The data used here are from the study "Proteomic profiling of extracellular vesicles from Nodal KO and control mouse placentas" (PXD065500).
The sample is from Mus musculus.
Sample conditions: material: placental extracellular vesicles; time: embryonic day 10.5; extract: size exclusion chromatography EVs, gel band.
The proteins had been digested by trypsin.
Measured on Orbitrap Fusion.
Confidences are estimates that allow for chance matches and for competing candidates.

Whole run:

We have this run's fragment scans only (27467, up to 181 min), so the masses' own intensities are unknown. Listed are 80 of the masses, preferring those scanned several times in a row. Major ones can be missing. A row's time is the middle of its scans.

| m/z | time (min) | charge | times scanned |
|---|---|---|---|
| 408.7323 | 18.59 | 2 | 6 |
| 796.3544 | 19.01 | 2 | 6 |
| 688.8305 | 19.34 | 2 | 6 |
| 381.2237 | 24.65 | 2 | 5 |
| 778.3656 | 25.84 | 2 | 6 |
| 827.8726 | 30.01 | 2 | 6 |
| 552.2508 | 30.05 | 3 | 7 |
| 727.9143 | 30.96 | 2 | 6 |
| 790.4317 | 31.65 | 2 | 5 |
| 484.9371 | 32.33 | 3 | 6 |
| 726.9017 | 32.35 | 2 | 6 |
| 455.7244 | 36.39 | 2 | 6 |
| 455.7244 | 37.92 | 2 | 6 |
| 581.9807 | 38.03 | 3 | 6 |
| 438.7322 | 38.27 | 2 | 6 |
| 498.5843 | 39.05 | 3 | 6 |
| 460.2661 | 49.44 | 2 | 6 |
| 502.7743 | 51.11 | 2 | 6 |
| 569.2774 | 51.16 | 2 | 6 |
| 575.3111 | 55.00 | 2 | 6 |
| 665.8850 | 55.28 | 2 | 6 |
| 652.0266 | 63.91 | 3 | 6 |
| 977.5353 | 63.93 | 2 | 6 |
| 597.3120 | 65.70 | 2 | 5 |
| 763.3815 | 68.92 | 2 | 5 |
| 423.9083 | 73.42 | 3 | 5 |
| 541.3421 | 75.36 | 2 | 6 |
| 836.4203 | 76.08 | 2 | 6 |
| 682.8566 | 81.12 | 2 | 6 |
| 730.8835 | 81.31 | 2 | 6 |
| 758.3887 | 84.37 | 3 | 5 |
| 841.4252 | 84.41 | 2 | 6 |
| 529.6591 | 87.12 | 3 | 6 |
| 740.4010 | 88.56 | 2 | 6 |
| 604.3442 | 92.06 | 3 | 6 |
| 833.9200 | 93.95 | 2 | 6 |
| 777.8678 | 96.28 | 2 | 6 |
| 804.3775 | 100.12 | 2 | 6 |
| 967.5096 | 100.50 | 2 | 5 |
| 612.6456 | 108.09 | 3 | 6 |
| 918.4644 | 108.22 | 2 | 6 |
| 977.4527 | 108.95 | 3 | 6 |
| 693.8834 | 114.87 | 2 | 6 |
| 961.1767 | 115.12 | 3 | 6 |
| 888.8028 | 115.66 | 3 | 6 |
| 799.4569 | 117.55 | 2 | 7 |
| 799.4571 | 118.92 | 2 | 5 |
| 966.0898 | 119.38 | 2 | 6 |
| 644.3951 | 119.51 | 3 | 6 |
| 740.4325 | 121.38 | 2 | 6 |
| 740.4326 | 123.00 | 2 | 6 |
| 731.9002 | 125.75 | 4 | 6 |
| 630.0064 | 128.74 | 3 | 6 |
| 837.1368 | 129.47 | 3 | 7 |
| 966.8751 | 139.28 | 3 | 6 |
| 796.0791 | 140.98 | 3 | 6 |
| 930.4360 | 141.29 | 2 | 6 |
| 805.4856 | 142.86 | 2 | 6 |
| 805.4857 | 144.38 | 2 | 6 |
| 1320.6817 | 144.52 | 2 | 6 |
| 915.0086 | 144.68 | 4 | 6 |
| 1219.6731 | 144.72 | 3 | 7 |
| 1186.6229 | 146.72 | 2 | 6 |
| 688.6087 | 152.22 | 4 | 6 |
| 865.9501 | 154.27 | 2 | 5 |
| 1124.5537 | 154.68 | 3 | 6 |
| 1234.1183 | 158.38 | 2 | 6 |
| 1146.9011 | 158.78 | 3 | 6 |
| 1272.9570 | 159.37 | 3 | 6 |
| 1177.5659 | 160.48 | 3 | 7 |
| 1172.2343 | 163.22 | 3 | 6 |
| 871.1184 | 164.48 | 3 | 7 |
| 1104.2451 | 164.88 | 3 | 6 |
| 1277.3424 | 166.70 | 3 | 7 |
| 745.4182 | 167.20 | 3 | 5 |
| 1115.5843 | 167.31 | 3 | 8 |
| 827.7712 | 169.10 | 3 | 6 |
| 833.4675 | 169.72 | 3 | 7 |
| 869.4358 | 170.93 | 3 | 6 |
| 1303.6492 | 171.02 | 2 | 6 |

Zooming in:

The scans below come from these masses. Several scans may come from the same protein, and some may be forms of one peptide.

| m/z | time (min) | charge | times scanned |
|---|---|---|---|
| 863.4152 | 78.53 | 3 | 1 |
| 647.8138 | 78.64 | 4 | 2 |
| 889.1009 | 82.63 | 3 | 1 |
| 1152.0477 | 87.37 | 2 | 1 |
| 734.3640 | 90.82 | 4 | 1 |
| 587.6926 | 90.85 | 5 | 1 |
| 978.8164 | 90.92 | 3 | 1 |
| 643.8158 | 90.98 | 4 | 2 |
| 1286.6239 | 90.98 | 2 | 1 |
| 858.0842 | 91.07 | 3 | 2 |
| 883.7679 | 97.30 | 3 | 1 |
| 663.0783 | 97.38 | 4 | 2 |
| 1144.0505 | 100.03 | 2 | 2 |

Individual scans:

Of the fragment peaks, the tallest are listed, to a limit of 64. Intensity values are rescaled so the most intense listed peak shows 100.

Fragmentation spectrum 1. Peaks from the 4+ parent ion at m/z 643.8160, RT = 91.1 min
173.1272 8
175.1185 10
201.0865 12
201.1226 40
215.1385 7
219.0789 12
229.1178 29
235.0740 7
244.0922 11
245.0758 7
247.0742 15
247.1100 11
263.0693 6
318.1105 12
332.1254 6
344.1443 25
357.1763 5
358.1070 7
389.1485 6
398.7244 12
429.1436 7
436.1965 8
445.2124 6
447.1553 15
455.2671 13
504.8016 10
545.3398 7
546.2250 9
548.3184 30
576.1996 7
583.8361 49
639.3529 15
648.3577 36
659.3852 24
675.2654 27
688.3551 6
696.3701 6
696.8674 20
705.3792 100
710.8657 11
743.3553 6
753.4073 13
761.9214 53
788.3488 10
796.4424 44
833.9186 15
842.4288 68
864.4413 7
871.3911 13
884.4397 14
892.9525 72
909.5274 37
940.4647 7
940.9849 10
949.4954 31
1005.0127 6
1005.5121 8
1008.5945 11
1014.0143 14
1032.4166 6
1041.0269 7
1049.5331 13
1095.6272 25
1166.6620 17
Fragment ions: 175.1185 y1+, 545.3398 y4+, 659.3852 y5+, 796.4424 y6+, 398.7244 y6++, 909.5274 y7+, 455.2671 y7++, 1008.5945 y8+, 504.8016 y8++, 1095.6272 y9+, 548.3184 y9++, 1166.6620 y10+, 583.8361 y10++, 648.3577 y11++, 705.3792 y12++, 761.9214 y13++, 842.4288 y14++, 892.9525 y15++, 949.4954 y16++, 1014.0143 y17++, 1049.5331 y18++, 229.1178 b2+, 344.1443 b3+, 546.2250 b5+, 675.2654 b6+, 788.3488 b7+, 639.3529 y11-H2O++, 696.3701 y12-H2O++, 696.8674 y12-NH3++, 753.4073 y13-NH3++, 833.9186 y14-NH3++, 884.4397 y15-NH3++, 940.9849 y16-NH3++, 1005.0127 y17-H2O++, 1041.0269 y18-NH3++, 871.3911 b8-H2O+, 201.1226 a2+, 201.0865 int AE, 215.1385 int LT, 219.0789 int DM-CO, 235.0740 int TC[+58.0055]-CO, 244.0922 int NE, 245.0758 int ED, 247.0742 int DM, 263.0693 int TC[+58.0055], 318.1105 int DMA, 332.1254 int MAE, 357.1763 int LNE, 389.1485 int C[+58.0055]LN, 445.2124 int MAEL, 447.1553 int EDMA, 1005.5121 y17-H2O++ isotope
Match: VEDMAELTC[+58.0055]LNEASVLHNLKER
Reliability: strong, 90%
Alternative assignments: nothing close

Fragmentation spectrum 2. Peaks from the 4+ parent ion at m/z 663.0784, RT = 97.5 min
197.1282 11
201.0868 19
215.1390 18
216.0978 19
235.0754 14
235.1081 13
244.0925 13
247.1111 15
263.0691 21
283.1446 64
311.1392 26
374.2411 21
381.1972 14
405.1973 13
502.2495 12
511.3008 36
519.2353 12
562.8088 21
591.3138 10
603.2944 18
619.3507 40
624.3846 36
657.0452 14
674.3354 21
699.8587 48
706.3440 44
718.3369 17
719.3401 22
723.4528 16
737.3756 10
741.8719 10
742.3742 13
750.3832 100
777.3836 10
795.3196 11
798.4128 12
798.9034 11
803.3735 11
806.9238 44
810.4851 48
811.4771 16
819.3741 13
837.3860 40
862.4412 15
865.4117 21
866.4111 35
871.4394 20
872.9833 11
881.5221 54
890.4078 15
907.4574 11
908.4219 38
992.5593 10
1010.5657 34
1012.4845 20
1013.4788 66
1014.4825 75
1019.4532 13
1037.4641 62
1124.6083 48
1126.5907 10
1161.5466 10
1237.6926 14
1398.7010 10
Fragment ions: 374.2411 y3+, 511.3008 y4+, 624.3846 y5+, 723.4528 y6+, 810.4851 y7+, 881.5221 y8+, 1010.5657 y9+, 1124.6083 y10+, 562.8088 y10++, 1237.6926 y11+, 619.3507 y11++, 1398.7010 y12+, 699.8587 y12++, 750.3832 y13++, 806.9238 y14++, 871.4394 y15++, 235.1081 b2+, 591.3138 b5+, 706.3440 b6+, 837.3860 b7+, 908.4219 b8+, 1037.4641 b9+, 519.2353 b9++, 992.5593 y9-H2O+, 741.8719 y13-NH3++, 798.4128 y14-NH3++, 862.4412 y15-H2O++, 819.3741 b7-H2O+, 890.4078 b8-H2O+, 1019.4532 b9-H2O+, 197.1282 int LT-H2O, 201.0868 int AE, 215.1390 int LT, 216.0978 int NE-CO, 235.0754 int TC[+58.0055]-CO, 244.0925 int NE, 263.0691 int TC[+58.0055], 742.3742 y13-NH3++ isotope, 798.9034 y14-NH3++ isotope, 811.4771 y7+ isotope
Match: FSKVEDMAELTC[+58.0055]LNEASVLHNLK
Reliability: strong, 90%
Alternative assignments: nothing close

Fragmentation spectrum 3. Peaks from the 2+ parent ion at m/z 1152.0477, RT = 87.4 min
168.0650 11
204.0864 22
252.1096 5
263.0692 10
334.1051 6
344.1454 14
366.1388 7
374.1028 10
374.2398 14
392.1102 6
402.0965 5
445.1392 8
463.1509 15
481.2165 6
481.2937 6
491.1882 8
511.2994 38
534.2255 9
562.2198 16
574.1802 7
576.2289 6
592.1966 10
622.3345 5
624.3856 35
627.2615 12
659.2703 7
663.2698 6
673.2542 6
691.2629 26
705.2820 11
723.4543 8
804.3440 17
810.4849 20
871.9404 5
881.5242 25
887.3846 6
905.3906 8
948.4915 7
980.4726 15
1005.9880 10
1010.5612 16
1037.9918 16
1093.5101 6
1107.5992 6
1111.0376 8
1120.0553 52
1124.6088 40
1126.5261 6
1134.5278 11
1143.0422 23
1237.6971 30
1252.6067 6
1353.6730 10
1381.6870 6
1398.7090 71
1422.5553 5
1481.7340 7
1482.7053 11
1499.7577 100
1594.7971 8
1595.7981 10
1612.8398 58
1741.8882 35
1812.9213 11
Compared with scan 2, the neutral mass is about 346.20 Da lighter. The peaks in common include that scan's y5+, y6+, y7+, y8+, y9+, y10+, y11+ and y12+. Shifted by that mass: that scan's b7+ to 491.1882 (b4+ here), b8+ to 562.2198 (b5+ here), b9+ to 691.2629 (b6+ here).
Fragment ions: 374.2398 y3+, 511.2994 y4+, 624.3856 y5+, 723.4543 y6+, 810.4849 y7+, 881.5242 y8+, 1010.5612 y9+, 1124.6088 y10+, 1237.6971 y11+, 1398.7090 y12+, 1499.7577 y13+, 1612.8398 y14+, 1741.8882 y15+, 1812.9213 y16+, 980.4726 y17++, 1037.9918 y18++, 344.1454 b3+, 491.1882 b4+, 562.2198 b5+, 691.2629 b6+, 804.3440 b7+, 905.3906 b8+, 1381.6870 y12-NH3+, 1481.7340 y13-H2O+, 1595.7981 y14-NH3+, 948.4915 y17-CH4SO++, 1005.9880 y18-CH4SO++, 1093.5101 y19-H2O++, 627.2615 b6-CH4SO+, 673.2542 b6-H2O+, 887.3846 b8-H2O+, 534.2255 a5+, 663.2698 a6+, 1120.0553 precursor-CH4SO++, 1143.0422 precursor-H2O++, 252.1096 int HN, 263.0692 int DM[+15.9949], 334.1051 int DM[+15.9949]A, 374.1028 int EDM[+15.9949]-H2O, 392.1102 int EDM[+15.9949], 463.1509 int EDM[+15.9949]A
Match: VEDM[+15.9949]AELTC[+58.0055]LNEASVLHNLK
Reliability: strong, 90%
Alternative assignments: nothing close

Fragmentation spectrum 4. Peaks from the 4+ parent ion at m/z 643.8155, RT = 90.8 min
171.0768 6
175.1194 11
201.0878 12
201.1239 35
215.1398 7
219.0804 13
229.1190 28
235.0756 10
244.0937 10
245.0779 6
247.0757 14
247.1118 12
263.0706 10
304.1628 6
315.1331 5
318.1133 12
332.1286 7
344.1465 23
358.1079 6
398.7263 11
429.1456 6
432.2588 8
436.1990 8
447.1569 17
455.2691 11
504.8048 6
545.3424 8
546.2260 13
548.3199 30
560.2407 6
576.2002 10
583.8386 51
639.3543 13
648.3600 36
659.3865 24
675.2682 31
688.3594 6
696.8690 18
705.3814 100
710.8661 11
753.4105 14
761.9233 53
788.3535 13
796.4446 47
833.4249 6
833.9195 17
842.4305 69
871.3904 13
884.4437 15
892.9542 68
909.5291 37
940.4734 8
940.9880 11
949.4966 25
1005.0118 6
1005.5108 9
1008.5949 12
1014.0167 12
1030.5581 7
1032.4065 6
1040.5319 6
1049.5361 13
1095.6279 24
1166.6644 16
The same precursor as scan 1 and at about the same time. Shared peaks include that scan's y11++, y12++, y13++, y14++, y15++, y16++, y17++ and y18++.
Fragment ions: 175.1194 y1+, 304.1628 y2+, 432.2588 y3+, 545.3424 y4+, 659.3865 y5+, 796.4446 y6+, 398.7263 y6++, 909.5291 y7+, 455.2691 y7++, 1008.5949 y8+, 504.8048 y8++, 1095.6279 y9+, 548.3199 y9++, 1166.6644 y10+, 583.8386 y10++, 648.3600 y11++, 705.3814 y12++, 761.9233 y13++, 842.4305 y14++, 892.9542 y15++, 949.4966 y16++, 1014.0167 y17++, 1049.5361 y18++, 229.1190 b2+, 344.1465 b3+, 546.2260 b5+, 675.2682 b6+, 788.3535 b7+, 639.3543 y11-H2O++, 696.8690 y12-NH3++, 753.4105 y13-NH3++, 833.4249 y14-H2O++, 833.9195 y14-NH3++, 884.4437 y15-NH3++, 940.9880 y16-NH3++, 1005.0118 y17-H2O++, 1005.5108 y17-NH3++, 1040.5319 y18-H2O++, 871.3904 b8-H2O+, 1032.4065 b9-H2O+, 201.1239 a2+, 201.0878 int AE, 215.1398 int LT, 219.0804 int DM-CO, 235.0756 int TC[+58.0055]-CO, 244.0937 int NE, 245.0779 int ED, 247.0757 int DM, 263.0706 int TC[+58.0055], 315.1331 int NEA, 318.1133 int DMA, 332.1286 int MAE, 447.1569 int EDMA
Match: VEDMAELTC[+58.0055]LNEASVLHNLKER
Reliability: strong, 90%
Alternative assignments: nothing close

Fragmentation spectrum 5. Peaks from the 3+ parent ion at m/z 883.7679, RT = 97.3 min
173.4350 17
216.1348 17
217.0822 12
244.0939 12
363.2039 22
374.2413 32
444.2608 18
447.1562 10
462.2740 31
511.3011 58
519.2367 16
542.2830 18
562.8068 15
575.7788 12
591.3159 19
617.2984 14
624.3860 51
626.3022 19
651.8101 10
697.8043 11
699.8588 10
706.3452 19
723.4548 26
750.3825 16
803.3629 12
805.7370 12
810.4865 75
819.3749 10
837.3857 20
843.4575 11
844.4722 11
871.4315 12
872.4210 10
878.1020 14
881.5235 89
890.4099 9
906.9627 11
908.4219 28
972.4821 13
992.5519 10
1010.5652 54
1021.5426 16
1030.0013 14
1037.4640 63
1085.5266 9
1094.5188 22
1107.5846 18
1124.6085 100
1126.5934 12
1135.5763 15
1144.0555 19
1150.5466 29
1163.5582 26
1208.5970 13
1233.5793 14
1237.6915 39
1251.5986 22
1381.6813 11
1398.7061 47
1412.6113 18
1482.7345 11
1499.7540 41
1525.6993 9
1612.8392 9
The same neutral mass as scan 2, in a different charge state and at about the same time. The peaks in common include that scan's y8+, y9+, y10+, y10++, y11+, y12+, y12++ and y13++.
Fragment ions: 374.2413 y3+, 511.3011 y4+, 624.3860 y5+, 723.4548 y6+, 810.4865 y7+, 881.5235 y8+, 1010.5652 y9+, 1124.6085 y10+, 562.8068 y10++, 1237.6915 y11+, 1398.7061 y12+, 699.8588 y12++, 1499.7540 y13+, 750.3825 y13++, 1612.8392 y14+, 906.9627 y16++, 972.4821 y17++, 1030.0013 y18++, 1094.5188 y19++, 1144.0555 y20++, 805.7370 y21+++, 363.2039 b3+, 462.2740 b4+, 591.3159 b5+, 706.3452 b6+, 837.3857 b7+, 908.4219 b8+, 1037.4640 b9+, 519.2367 b9++, 1150.5466 b10+, 575.7788 b10++, 1251.5986 b11+, 626.3022 b11++, 1412.6113 b12+, 1525.6993 b13+, 992.5519 y9-H2O+, 1107.5846 y10-NH3+, 1381.6813 y12-NH3+, 1482.7345 y13-NH3+, 444.2608 b4-H2O+, 819.3749 b7-H2O+, 890.4099 b8-H2O+, 1233.5793 b11-H2O+, 617.2984 b11-H2O++, 697.8043 b12-H2O++, 878.1020 precursor-NH3+++, 216.1348 int SK, 244.0939 int NE, 447.1562 int EDMA
Match: FSKVEDMAELTC[+58.0055]LNEASVLHNLK
Reliability: strong, 90%
Alternative assignments: nothing close

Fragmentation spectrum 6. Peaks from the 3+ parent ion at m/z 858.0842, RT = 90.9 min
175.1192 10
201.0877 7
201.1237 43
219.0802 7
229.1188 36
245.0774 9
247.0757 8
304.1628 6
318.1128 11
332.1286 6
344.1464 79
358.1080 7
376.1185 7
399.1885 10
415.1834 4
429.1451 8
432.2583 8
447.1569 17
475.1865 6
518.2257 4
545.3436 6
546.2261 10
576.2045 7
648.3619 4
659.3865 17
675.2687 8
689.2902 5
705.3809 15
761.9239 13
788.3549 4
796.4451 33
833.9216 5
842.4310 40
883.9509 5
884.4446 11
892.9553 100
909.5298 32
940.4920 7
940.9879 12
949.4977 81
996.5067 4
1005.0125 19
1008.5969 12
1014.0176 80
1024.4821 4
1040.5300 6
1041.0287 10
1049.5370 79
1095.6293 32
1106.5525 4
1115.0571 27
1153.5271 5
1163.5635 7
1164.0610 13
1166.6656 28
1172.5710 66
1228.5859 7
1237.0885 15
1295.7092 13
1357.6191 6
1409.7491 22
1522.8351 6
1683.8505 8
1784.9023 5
The same neutral mass as scan 4, in a different charge state and at about the same time. Shared peaks include scan 4's y11++, y12++, y13++, y14++, y15++, y16++, y17++ and y18++.
Fragment ions: 175.1192 y1+, 304.1628 y2+, 432.2583 y3+, 545.3436 y4+, 659.3865 y5+, 796.4451 y6+, 909.5298 y7+, 1008.5969 y8+, 1095.6293 y9+, 1166.6656 y10+, 1295.7092 y11+, 648.3619 y11++, 1409.7491 y12+, 705.3809 y12++, 1522.8351 y13+, 761.9239 y13++, 1683.8505 y14+, 842.4310 y14++, 1784.9023 y15+, 892.9553 y15++, 949.4977 y16++, 1014.0176 y17++, 1049.5370 y18++, 1115.0571 y19++, 1172.5710 y20++, 1237.0885 y21++, 229.1188 b2+, 344.1464 b3+, 475.1865 b4+, 546.2261 b5+, 675.2687 b6+, 788.3549 b7+, 833.9216 y14-NH3++, 883.9509 y15-H2O++, 884.4446 y15-NH3++, 940.4920 y16-H2O++, 940.9879 y16-NH3++, 1005.0125 y17-H2O++, 1040.5300 y18-H2O++, 1041.0287 y18-NH3++, 1106.5525 y19-NH3++, 1163.5635 y20-H2O++, 1164.0610 y20-NH3++, 1228.5859 y21-NH3++, 201.1237 a2+, 518.2257 a5+, 201.0877 int AE, 219.0802 int DM-CO, 245.0774 int ED, 247.0757 int DM, 318.1128 int DMA, 332.1286 int MAE, 358.1080 int EDM-H2O, 376.1185 int EDM, 447.1569 int EDMA
Match: VEDMAELTC[+58.0055]LNEASVLHNLKER
Reliability: strong, 90%
Alternative assignments: nothing close

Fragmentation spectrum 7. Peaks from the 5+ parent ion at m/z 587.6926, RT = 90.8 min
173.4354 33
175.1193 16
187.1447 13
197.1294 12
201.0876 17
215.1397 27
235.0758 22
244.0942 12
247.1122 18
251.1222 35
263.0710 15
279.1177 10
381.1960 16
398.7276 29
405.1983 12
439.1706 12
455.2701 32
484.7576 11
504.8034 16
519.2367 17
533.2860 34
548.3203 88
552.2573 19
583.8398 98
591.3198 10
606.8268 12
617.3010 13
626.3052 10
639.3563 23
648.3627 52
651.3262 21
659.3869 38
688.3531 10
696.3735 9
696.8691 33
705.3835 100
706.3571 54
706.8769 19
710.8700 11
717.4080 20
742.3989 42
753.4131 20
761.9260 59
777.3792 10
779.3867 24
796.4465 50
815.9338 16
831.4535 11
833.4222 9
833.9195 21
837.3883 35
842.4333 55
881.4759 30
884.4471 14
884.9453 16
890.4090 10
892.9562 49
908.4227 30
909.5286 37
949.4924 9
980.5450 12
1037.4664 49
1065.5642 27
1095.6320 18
Against scan 2, the neutral mass is about 285.14 Da heavier. Shared peaks include scan 2's b5+, b7+, b8+, b9+ and b9++. Moved by the same mass, divided by the ion's charge: that scan's y3+ to 659.3869 (y5+ here), y4+ to 796.4465 (y6+ here), y5+ to 909.5286 (y7+ here), y7+ to 1095.6320 (y9+ here), y10++ to 705.3835 (y12++ here).
Fragment ions: 175.1193 y1+, 659.3869 y5+, 796.4465 y6+, 398.7276 y6++, 909.5286 y7+, 455.2701 y7++, 504.8034 y8++, 1095.6320 y9+, 548.3203 y9++, 583.8398 y10++, 648.3627 y11++, 705.3835 y12++, 761.9260 y13++, 842.4333 y14++, 892.9562 y15++, 949.4924 y16++, 591.3198 b5+, 837.3883 b7+, 908.4227 b8+, 1037.4664 b9+, 519.2367 b9++, 626.3052 b11++, 639.3563 y11-H2O++, 696.3735 y12-H2O++, 696.8691 y12-NH3++, 753.4131 y13-NH3++, 833.4222 y14-H2O++, 833.9195 y14-NH3++, 884.4471 y15-NH3++, 890.4090 b8-H2O+, 617.3010 b11-H2O++, 187.1447 int LT-CO, 197.1294 int LT-H2O, 201.0876 int AE, 215.1397 int LT, 235.0758 int TC[+58.0055]-CO, 244.0942 int NE, 263.0710 int TC[+58.0055], 884.9453 y15-NH3++ isotope
Match: FSKVEDMAELTC[+58.0055]LNEASVLHNLKER
Reliability: strong, 90%
Alternative assignments: nothing close

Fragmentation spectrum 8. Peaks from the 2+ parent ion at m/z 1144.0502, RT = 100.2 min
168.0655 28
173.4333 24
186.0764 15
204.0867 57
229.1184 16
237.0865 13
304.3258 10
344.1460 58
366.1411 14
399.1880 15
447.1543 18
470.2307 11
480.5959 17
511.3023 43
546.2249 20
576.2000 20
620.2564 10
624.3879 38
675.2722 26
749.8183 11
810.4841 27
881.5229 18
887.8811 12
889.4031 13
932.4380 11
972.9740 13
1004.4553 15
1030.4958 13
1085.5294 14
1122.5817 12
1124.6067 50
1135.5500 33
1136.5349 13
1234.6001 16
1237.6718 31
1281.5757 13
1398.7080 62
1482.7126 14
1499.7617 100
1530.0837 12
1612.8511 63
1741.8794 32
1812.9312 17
Relative to scan 3, this peptide measures about 16.00 Da lighter. The peaks in common include that scan's y8+, y10+, y11+, y12+, y13+, y14+, y15+ and y16+. Moved by the same mass: that scan's b5+ to 546.2249, b6+ to 675.2722, b8+ to 889.4031.
Fragment ions: 511.3023 y4+, 624.3879 y5+, 810.4841 y7+, 881.5229 y8+, 1124.6067 y10+, 1237.6718 y11+, 1398.7080 y12+, 1499.7617 y13+, 1612.8511 y14+, 1741.8794 y15+, 1812.9312 y16+, 229.1184 b2+, 344.1460 b3+, 546.2249 b5+, 675.2722 b6+, 889.4031 b8+, 1482.7126 y13-NH3+, 1085.5294 y19-H2O++, 1135.5500 precursor-NH3++, 447.1543 int EDMA
Match: VEDMAELTC[+58.0055]LNEASVLHNLK
Reliability: strong, 90%
Alternative assignments: nothing close

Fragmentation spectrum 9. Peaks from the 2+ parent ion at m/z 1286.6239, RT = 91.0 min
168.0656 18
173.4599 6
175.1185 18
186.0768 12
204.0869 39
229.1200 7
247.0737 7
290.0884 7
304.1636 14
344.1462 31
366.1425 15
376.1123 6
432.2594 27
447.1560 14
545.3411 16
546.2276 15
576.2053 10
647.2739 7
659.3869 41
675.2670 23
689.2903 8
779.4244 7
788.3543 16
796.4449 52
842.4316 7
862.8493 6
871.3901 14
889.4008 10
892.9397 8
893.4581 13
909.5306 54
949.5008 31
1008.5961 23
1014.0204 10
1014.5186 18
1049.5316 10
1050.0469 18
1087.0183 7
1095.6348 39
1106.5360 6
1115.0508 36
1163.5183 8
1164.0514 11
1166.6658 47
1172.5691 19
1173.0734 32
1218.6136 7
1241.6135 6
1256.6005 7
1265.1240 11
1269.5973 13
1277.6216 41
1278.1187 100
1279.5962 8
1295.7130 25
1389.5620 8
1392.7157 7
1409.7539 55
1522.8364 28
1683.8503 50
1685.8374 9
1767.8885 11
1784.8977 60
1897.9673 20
The same neutral mass as scan 4, at another charge and at about the same time. Shared peaks include that scan's y7+, y8+, y9+, y10+, y14++, y16++, y17++ and y18++.
Fragment ions: 175.1185 y1+, 304.1636 y2+, 432.2594 y3+, 545.3411 y4+, 659.3869 y5+, 796.4449 y6+, 909.5306 y7+, 1008.5961 y8+, 1095.6348 y9+, 1166.6658 y10+, 1295.7130 y11+, 1409.7539 y12+, 1522.8364 y13+, 1683.8503 y14+, 842.4316 y14++, 1784.8977 y15+, 1897.9673 y16+, 949.5008 y16++, 1014.0204 y17++, 1049.5316 y18++, 1115.0508 y19++, 1172.5691 y20++, 229.1200 b2+, 344.1462 b3+, 546.2276 b5+, 675.2670 b6+, 788.3543 b7+, 889.4008 b8+, 779.4244 y6-NH3+, 1392.7157 y12-NH3+, 1767.8885 y15-NH3+, 1106.5360 y19-NH3++, 1164.0514 y20-NH3++, 871.3901 b8-H2O+, 1389.5620 b12-NH3+, 647.2739 a6+, 1277.6216 precursor-H2O++, 1278.1187 precursor-NH3++, 247.0737 int DM, 376.1123 int EDM, 447.1560 int EDMA, 1014.5186 y17++ isotope, 1050.0469 y18++ isotope, 1173.0734 y20++ isotope
Match: VEDMAELTC[+58.0055]LNEASVLHNLKER
Reliability: strong, 90%
Alternative assignments: nothing close

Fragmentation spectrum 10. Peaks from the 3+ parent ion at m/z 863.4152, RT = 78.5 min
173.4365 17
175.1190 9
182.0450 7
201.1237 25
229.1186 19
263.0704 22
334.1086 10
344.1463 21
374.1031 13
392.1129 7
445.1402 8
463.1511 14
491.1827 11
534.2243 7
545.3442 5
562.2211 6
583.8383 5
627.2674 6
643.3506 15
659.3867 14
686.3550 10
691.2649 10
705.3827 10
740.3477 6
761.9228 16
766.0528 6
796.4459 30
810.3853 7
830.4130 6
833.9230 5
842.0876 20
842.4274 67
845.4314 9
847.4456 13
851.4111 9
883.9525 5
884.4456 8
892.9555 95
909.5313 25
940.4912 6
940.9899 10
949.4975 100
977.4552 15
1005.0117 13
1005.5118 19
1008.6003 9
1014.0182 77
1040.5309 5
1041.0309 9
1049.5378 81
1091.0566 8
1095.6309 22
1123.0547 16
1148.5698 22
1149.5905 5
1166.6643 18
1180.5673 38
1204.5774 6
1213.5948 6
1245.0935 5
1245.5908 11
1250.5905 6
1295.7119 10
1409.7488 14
Compared with scan 1, the neutral mass is about 15.99 Da heavier. Recurring here: that scan's y10++, y12++, y13++, y14++, y15++, y16++, y17++ and y18++. Moved by the same mass: that scan's b5+ to 562.2211, b6+ to 691.2649.
Fragment ions: 175.1190 y1+, 545.3442 y4+, 659.3867 y5+, 796.4459 y6+, 909.5313 y7+, 1008.6003 y8+, 1095.6309 y9+, 1166.6643 y10+, 583.8383 y10++, 1295.7119 y11+, 1409.7488 y12+, 705.3827 y12++, 761.9228 y13++, 842.4274 y14++, 892.9555 y15++, 949.4975 y16++, 1014.0182 y17++, 1049.5378 y18++, 1123.0547 y19++, 1180.5673 y20++, 1245.0935 y21++, 229.1186 b2+, 344.1463 b3+, 491.1827 b4+, 562.2211 b5+, 691.2649 b6+, 833.9230 y14-NH3++, 883.9525 y15-H2O++, 884.4456 y15-NH3++, 940.4912 y16-H2O++, 940.9899 y16-NH3++, 1005.0117 y17-H2O++, 1005.5118 y17-NH3++, 1040.5309 y18-H2O++, 1041.0309 y18-NH3++, 1091.0566 y19-CH4SO++, 1148.5698 y20-CH4SO++, 627.2674 b6-CH4SO+, 740.3477 b7-CH4SO+, 201.1237 a2+, 534.2243 a5+, 842.0876 precursor-CH4SO+++, 263.0704 int DM[+15.9949], 334.1086 int DM[+15.9949]A, 374.1031 int EDM[+15.9949]-H2O, 392.1129 int EDM[+15.9949], 463.1511 int EDM[+15.9949]A, 1245.5908 y21++ isotope
Match: VEDM[+15.9949]AELTC[+58.0055]LNEASVLHNLKER
Reliability: strong, 90%
Alternative assignments: nothing close

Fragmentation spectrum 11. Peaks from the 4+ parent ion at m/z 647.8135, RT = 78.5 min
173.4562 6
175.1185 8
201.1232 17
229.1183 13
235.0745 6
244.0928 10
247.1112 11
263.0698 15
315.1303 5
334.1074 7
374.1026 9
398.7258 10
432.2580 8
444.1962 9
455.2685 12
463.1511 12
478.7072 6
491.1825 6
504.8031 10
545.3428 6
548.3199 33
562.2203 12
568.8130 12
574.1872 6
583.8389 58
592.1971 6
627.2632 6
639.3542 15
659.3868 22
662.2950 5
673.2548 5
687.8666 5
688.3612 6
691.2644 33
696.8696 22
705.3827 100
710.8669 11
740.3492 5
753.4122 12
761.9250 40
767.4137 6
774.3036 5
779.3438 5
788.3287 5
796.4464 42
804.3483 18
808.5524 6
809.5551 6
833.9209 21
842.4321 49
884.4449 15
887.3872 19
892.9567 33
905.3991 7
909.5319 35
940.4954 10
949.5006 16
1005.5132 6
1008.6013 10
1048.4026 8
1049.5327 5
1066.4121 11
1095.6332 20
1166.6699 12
Same neutral mass as scan 10, in a different charge state and at about the same time. Recurring here: that scan's y10+, y10++, y12++, y13++, y14++, y15++, y16++ and y18++.
Fragment ions: 175.1185 y1+, 432.2580 y3+, 545.3428 y4+, 659.3868 y5+, 796.4464 y6+, 398.7258 y6++, 909.5319 y7+, 455.2685 y7++, 1008.6013 y8+, 504.8031 y8++, 1095.6332 y9+, 548.3199 y9++, 1166.6699 y10+, 583.8389 y10++, 705.3827 y12++, 761.9250 y13++, 842.4321 y14++, 892.9567 y15++, 949.5006 y16++, 1049.5327 y18++, 229.1183 b2+, 491.1825 b4+, 562.2203 b5+, 691.2644 b6+, 804.3483 b7+, 905.3991 b8+, 1066.4121 b9+, 639.3542 y11-H2O++, 696.8696 y12-NH3++, 753.4122 y13-NH3++, 833.9209 y14-NH3++, 884.4449 y15-NH3++, 940.4954 y16-H2O++, 1005.5132 y17-NH3++, 627.2632 b6-CH4SO+, 673.2548 b6-H2O+, 740.3492 b7-CH4SO+, 887.3872 b8-H2O+, 1048.4026 b9-H2O+, 201.1232 a2+, 235.0745 int DM[+15.9949]-CO, 244.0928 int NE, 263.0698 int DM[+15.9949], 315.1303 int NEA, 334.1074 int DM[+15.9949]A, 463.1511 int EDM[+15.9949]A
Match: VEDM[+15.9949]AELTC[+58.0055]LNEASVLHNLKER
Reliability: strong, 90%
Alternative assignments: nothing close

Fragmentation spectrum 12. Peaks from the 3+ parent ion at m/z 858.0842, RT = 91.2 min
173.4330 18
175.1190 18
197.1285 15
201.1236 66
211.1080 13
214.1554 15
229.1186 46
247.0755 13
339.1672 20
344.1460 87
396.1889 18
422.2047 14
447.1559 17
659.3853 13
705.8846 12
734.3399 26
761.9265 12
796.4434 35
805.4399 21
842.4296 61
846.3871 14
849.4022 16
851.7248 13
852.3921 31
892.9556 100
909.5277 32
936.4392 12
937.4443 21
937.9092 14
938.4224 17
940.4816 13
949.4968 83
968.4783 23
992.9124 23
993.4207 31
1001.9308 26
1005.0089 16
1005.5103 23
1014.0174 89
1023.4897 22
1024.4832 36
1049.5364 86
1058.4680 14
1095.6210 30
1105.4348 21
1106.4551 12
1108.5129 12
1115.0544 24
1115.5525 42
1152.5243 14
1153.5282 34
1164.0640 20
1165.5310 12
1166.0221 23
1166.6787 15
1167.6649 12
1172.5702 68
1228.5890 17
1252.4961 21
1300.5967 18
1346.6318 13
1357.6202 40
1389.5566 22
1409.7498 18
Same precursor as scan 6 and at about the same time. Recurring here: that scan's y13++, y14++, y15++, y16++, y17++, y18++, y19++ and y20++.
Fragment ions: 175.1190 y1+, 659.3853 y5+, 796.4434 y6+, 909.5277 y7+, 1095.6210 y9+, 1409.7498 y12+, 761.9265 y13++, 842.4296 y14++, 892.9556 y15++, 949.4968 y16++, 1014.0174 y17++, 1049.5364 y18++, 1115.0544 y19++, 1172.5702 y20++, 229.1186 b2+, 344.1460 b3+, 940.4816 y16-H2O++, 1005.0089 y17-H2O++, 1005.5103 y17-NH3++, 1164.0640 y20-NH3++, 1228.5890 y21-NH3++, 211.1080 b2-H2O+, 1389.5566 b12-NH3+, 201.1236 a2+, 247.0755 int DM, 447.1559 int EDMA, 1115.5525 y19++ isotope
Match: VEDMAELTC[+58.0055]LNEASVLHNLKER
Reliability: strong, 90%
Alternative assignments: nothing close

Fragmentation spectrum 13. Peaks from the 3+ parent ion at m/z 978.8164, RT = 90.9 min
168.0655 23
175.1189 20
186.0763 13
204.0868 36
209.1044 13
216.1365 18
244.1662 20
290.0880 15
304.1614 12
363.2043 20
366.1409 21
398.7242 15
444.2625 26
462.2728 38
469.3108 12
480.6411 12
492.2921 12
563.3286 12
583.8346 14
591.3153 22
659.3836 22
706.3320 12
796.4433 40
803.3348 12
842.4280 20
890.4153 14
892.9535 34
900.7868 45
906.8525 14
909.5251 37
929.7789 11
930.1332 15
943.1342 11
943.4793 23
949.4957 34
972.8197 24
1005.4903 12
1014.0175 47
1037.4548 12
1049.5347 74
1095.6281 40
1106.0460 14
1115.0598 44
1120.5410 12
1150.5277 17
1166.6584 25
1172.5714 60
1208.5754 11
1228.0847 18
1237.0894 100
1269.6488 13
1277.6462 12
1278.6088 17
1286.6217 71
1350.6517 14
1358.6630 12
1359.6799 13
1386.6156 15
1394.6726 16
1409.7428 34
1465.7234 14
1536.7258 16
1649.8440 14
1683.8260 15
Same neutral mass as scan 7, at another charge and at about the same time. The peaks in common include scan 7's y6+, y6++, y7+, y9+, y10++, y14++, y15++ and y16++.
Fragment ions: 175.1189 y1+, 304.1614 y2+, 659.3836 y5+, 796.4433 y6+, 398.7242 y6++, 909.5251 y7+, 1095.6281 y9+, 1166.6584 y10+, 583.8346 y10++, 1409.7428 y12+, 842.4280 y14++, 892.9535 y15++, 949.4957 y16++, 1014.0175 y17++, 1049.5347 y18++, 1115.0598 y19++, 1172.5714 y20++, 1237.0894 y21++, 1286.6217 y22++, 900.7868 y23+++, 363.2043 b3+, 462.2728 b4+, 591.3153 b5+, 706.3320 b6+, 1037.4548 b9+, 1005.4903 y17-NH3++, 1106.0460 y19-H2O++, 1228.0847 y21-H2O++, 444.2625 b4-H2O+, 890.4153 b8-H2O+, 972.8197 precursor-H2O+++, 216.1365 int SK
Match: FSKVEDMAELTC[+58.0055]LNEASVLHNLKER
Reliability: strong, 90%
Alternative assignments: nothing close

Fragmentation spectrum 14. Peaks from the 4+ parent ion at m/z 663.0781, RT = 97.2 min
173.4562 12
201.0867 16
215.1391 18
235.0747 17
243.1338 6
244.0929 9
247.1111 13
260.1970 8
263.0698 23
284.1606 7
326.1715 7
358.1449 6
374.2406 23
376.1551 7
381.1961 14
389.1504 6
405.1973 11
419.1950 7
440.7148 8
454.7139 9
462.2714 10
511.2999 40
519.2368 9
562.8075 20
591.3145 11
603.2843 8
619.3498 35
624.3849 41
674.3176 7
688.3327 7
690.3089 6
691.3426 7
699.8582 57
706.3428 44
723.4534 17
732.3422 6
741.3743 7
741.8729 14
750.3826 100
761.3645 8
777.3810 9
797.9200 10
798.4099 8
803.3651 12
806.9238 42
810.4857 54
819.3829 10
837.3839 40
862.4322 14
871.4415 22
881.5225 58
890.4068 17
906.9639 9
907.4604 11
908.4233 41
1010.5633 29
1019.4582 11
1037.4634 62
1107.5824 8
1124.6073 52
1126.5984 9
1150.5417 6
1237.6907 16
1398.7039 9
Same precursor as scan 2 and at about the same time. The peaks in common include that scan's y10++, y11+, y11++, y12+, y12++, y13++, y14++ and y15++.
Fragment ions: 260.1970 y2+, 374.2406 y3+, 511.2999 y4+, 624.3849 y5+, 723.4534 y6+, 810.4857 y7+, 881.5225 y8+, 1010.5633 y9+, 1124.6073 y10+, 562.8075 y10++, 1237.6907 y11+, 619.3498 y11++, 1398.7039 y12+, 699.8582 y12++, 750.3826 y13++, 806.9238 y14++, 871.4415 y15++, 906.9639 y16++, 462.2714 b4+, 591.3145 b5+, 706.3428 b6+, 837.3839 b7+, 419.1950 b7++, 908.4233 b8+, 454.7139 b8++, 1037.4634 b9+, 519.2368 b9++, 1150.5417 b10+, 1107.5824 y10-NH3+, 691.3426 y12-NH3++, 741.3743 y13-H2O++, 741.8729 y13-NH3++, 797.9200 y14-H2O++, 798.4099 y14-NH3++, 862.4322 y15-H2O++, 688.3327 b6-H2O+, 890.4068 b8-H2O+, 1019.4582 b9-H2O+, 201.0867 int AE, 215.1391 int LT, 235.0747 int TC[+58.0055]-CO, 243.1338 int EL, 244.0929 int NE, 263.0698 int TC[+58.0055], 358.1449 int LTC[+58.0055]-H2O, 376.1551 int LTC[+58.0055], 389.1504 int C[+58.0055]LN, 907.4604 y16++ isotope
Match: FSKVEDMAELTC[+58.0055]LNEASVLHNLK
Reliability: strong, 90%
Alternative assignments: nothing close

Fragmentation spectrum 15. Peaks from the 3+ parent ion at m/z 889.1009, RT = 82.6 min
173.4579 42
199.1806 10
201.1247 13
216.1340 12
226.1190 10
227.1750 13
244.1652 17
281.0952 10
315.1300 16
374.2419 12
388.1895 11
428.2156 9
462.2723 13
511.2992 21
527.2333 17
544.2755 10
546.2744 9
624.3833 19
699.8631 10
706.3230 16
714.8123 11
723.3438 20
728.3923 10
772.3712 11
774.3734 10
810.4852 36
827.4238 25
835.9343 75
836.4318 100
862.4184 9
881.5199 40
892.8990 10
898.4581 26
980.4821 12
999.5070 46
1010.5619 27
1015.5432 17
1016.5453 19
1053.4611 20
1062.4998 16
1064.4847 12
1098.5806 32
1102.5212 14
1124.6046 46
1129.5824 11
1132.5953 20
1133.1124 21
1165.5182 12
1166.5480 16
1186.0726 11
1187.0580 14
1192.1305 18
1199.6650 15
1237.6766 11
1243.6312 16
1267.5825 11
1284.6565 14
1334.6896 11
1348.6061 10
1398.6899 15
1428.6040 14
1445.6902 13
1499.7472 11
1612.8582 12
Relative to scan 2, the neutral mass is about 16.00 Da heavier. The peaks in common include that scan's y5+, y7+, y8+, y9+, y10+, y11+, y12+ and y12++. Moved by the same mass, divided by the ion's charge: scan 2's b9+ to 1053.4611, b9++ to 527.2333.
Fragment ions: 374.2419 y3+, 511.2992 y4+, 624.3833 y5+, 810.4852 y7+, 881.5199 y8+, 1010.5619 y9+, 1124.6046 y10+, 1237.6766 y11+, 1398.6899 y12+, 699.8631 y12++, 1499.7472 y13+, 1612.8582 y14+, 980.4821 y17++, 1102.5212 y19++, 462.2723 b4+, 1053.4611 b9+, 527.2333 b9++, 1166.5480 b10+, 1267.5825 b11+, 1428.6040 b12+, 714.8123 b12++, 892.8990 b15++, 898.4581 y16-NH3++, 315.1300 int NEA, 428.2156 int LNEA
Match: FSKVEDM[+15.9949]AELTC[+58.0055]LNEASVLHNLK
Reliability: strong, 90%
Alternative assignments: nothing close

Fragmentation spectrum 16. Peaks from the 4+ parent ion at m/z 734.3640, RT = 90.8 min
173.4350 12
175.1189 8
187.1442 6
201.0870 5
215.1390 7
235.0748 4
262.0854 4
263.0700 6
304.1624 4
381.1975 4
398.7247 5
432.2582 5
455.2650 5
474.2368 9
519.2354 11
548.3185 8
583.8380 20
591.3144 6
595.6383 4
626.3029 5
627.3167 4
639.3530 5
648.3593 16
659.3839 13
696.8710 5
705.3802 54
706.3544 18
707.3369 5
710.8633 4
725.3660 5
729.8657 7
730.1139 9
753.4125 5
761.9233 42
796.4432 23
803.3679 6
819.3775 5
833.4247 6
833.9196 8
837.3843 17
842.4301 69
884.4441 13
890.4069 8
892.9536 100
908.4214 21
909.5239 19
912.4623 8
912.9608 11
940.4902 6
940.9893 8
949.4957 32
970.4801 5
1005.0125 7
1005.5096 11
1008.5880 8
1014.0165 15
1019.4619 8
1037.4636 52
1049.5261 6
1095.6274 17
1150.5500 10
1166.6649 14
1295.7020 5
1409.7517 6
Same neutral mass as scan 7, in a different charge state and at about the same time. Recurring here: that scan's y9++, y10++, y11++, y12++, y13++, y14++, y15++ and y16++.
Fragment ions: 175.1189 y1+, 304.1624 y2+, 432.2582 y3+, 659.3839 y5+, 796.4432 y6+, 398.7247 y6++, 909.5239 y7+, 455.2650 y7++, 1008.5880 y8+, 1095.6274 y9+, 548.3185 y9++, 1166.6649 y10+, 583.8380 y10++, 1295.7020 y11+, 648.3593 y11++, 1409.7517 y12+, 705.3802 y12++, 761.9233 y13++, 842.4301 y14++, 892.9536 y15++, 595.6383 y15+++, 949.4957 y16++, 1014.0165 y17++, 1049.5261 y18++, 591.3144 b5+, 837.3843 b7+, 908.4214 b8+, 1037.4636 b9+, 519.2354 b9++, 1150.5500 b10+, 626.3029 b11++, 639.3530 y11-H2O++, 696.8710 y12-NH3++, 753.4125 y13-NH3++, 833.4247 y14-H2O++, 833.9196 y14-NH3++, 884.4441 y15-NH3++, 940.4902 y16-H2O++, 940.9893 y16-NH3++, 1005.0125 y17-H2O++, 1005.5096 y17-NH3++, 819.3775 b7-H2O+, 890.4069 b8-H2O+, 1019.4619 b9-H2O+, 729.8657 precursor-H2O++++, 730.1139 precursor-NH3++++, 187.1442 int LT-CO, 201.0870 int AE, 215.1390 int LT, 235.0748 int TC[+58.0055]-CO, 263.0700 int TC[+58.0055]
Match: FSKVEDMAELTC[+58.0055]LNEASVLHNLKER
Reliability: strong, 90%
Alternative assignments: nothing close

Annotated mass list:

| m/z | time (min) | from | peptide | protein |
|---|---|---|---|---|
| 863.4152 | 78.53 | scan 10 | VEDM[+15.9949]AELTC[+58.0055]LNEASVLHNLKER | Myh9 |
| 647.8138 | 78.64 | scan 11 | VEDM[+15.9949]AELTC[+58.0055]LNEASVLHNLKER | Myh9 |
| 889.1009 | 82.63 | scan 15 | FSKVEDM[+15.9949]AELTC[+58.0055]LNEASVLHNLK | Myh9 (or a close relative) |
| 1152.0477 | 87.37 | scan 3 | VEDM[+15.9949]AELTC[+58.0055]LNEASVLHNLK | Myh9 (or a close relative) |
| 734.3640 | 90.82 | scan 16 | FSKVEDMAELTC[+58.0055]LNEASVLHNLKER | Myh9 |
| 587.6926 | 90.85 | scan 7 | FSKVEDMAELTC[+58.0055]LNEASVLHNLKER | Myh9 |
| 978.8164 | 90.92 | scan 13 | FSKVEDMAELTC[+58.0055]LNEASVLHNLKER | Myh9 |
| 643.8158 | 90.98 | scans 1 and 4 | VEDMAELTC[+58.0055]LNEASVLHNLKER | Myh9 |
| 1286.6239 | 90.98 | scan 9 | VEDMAELTC[+58.0055]LNEASVLHNLKER | Myh9 |
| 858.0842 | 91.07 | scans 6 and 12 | VEDMAELTC[+58.0055]LNEASVLHNLKER | Myh9 |
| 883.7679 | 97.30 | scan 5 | FSKVEDMAELTC[+58.0055]LNEASVLHNLK | Myh9 (or a close relative) |
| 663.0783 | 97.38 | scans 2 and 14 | FSKVEDMAELTC[+58.0055]LNEASVLHNLK | Myh9 (or a close relative) |
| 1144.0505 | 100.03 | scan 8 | VEDMAELTC[+58.0055]LNEASVLHNLK | Myh9 (or a close relative) |

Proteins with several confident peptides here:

- Scans 1, 2, 3, 4, 5, 6, 7, 8, 9, 10, 11, 12, 13, 14, 15 and 16: 4 peptides of Myosin-9 (Myh9, Q8VDD5). These scans cover residues 80-104 of its 1960 residues. 2 of the peptides could also come from a close relative.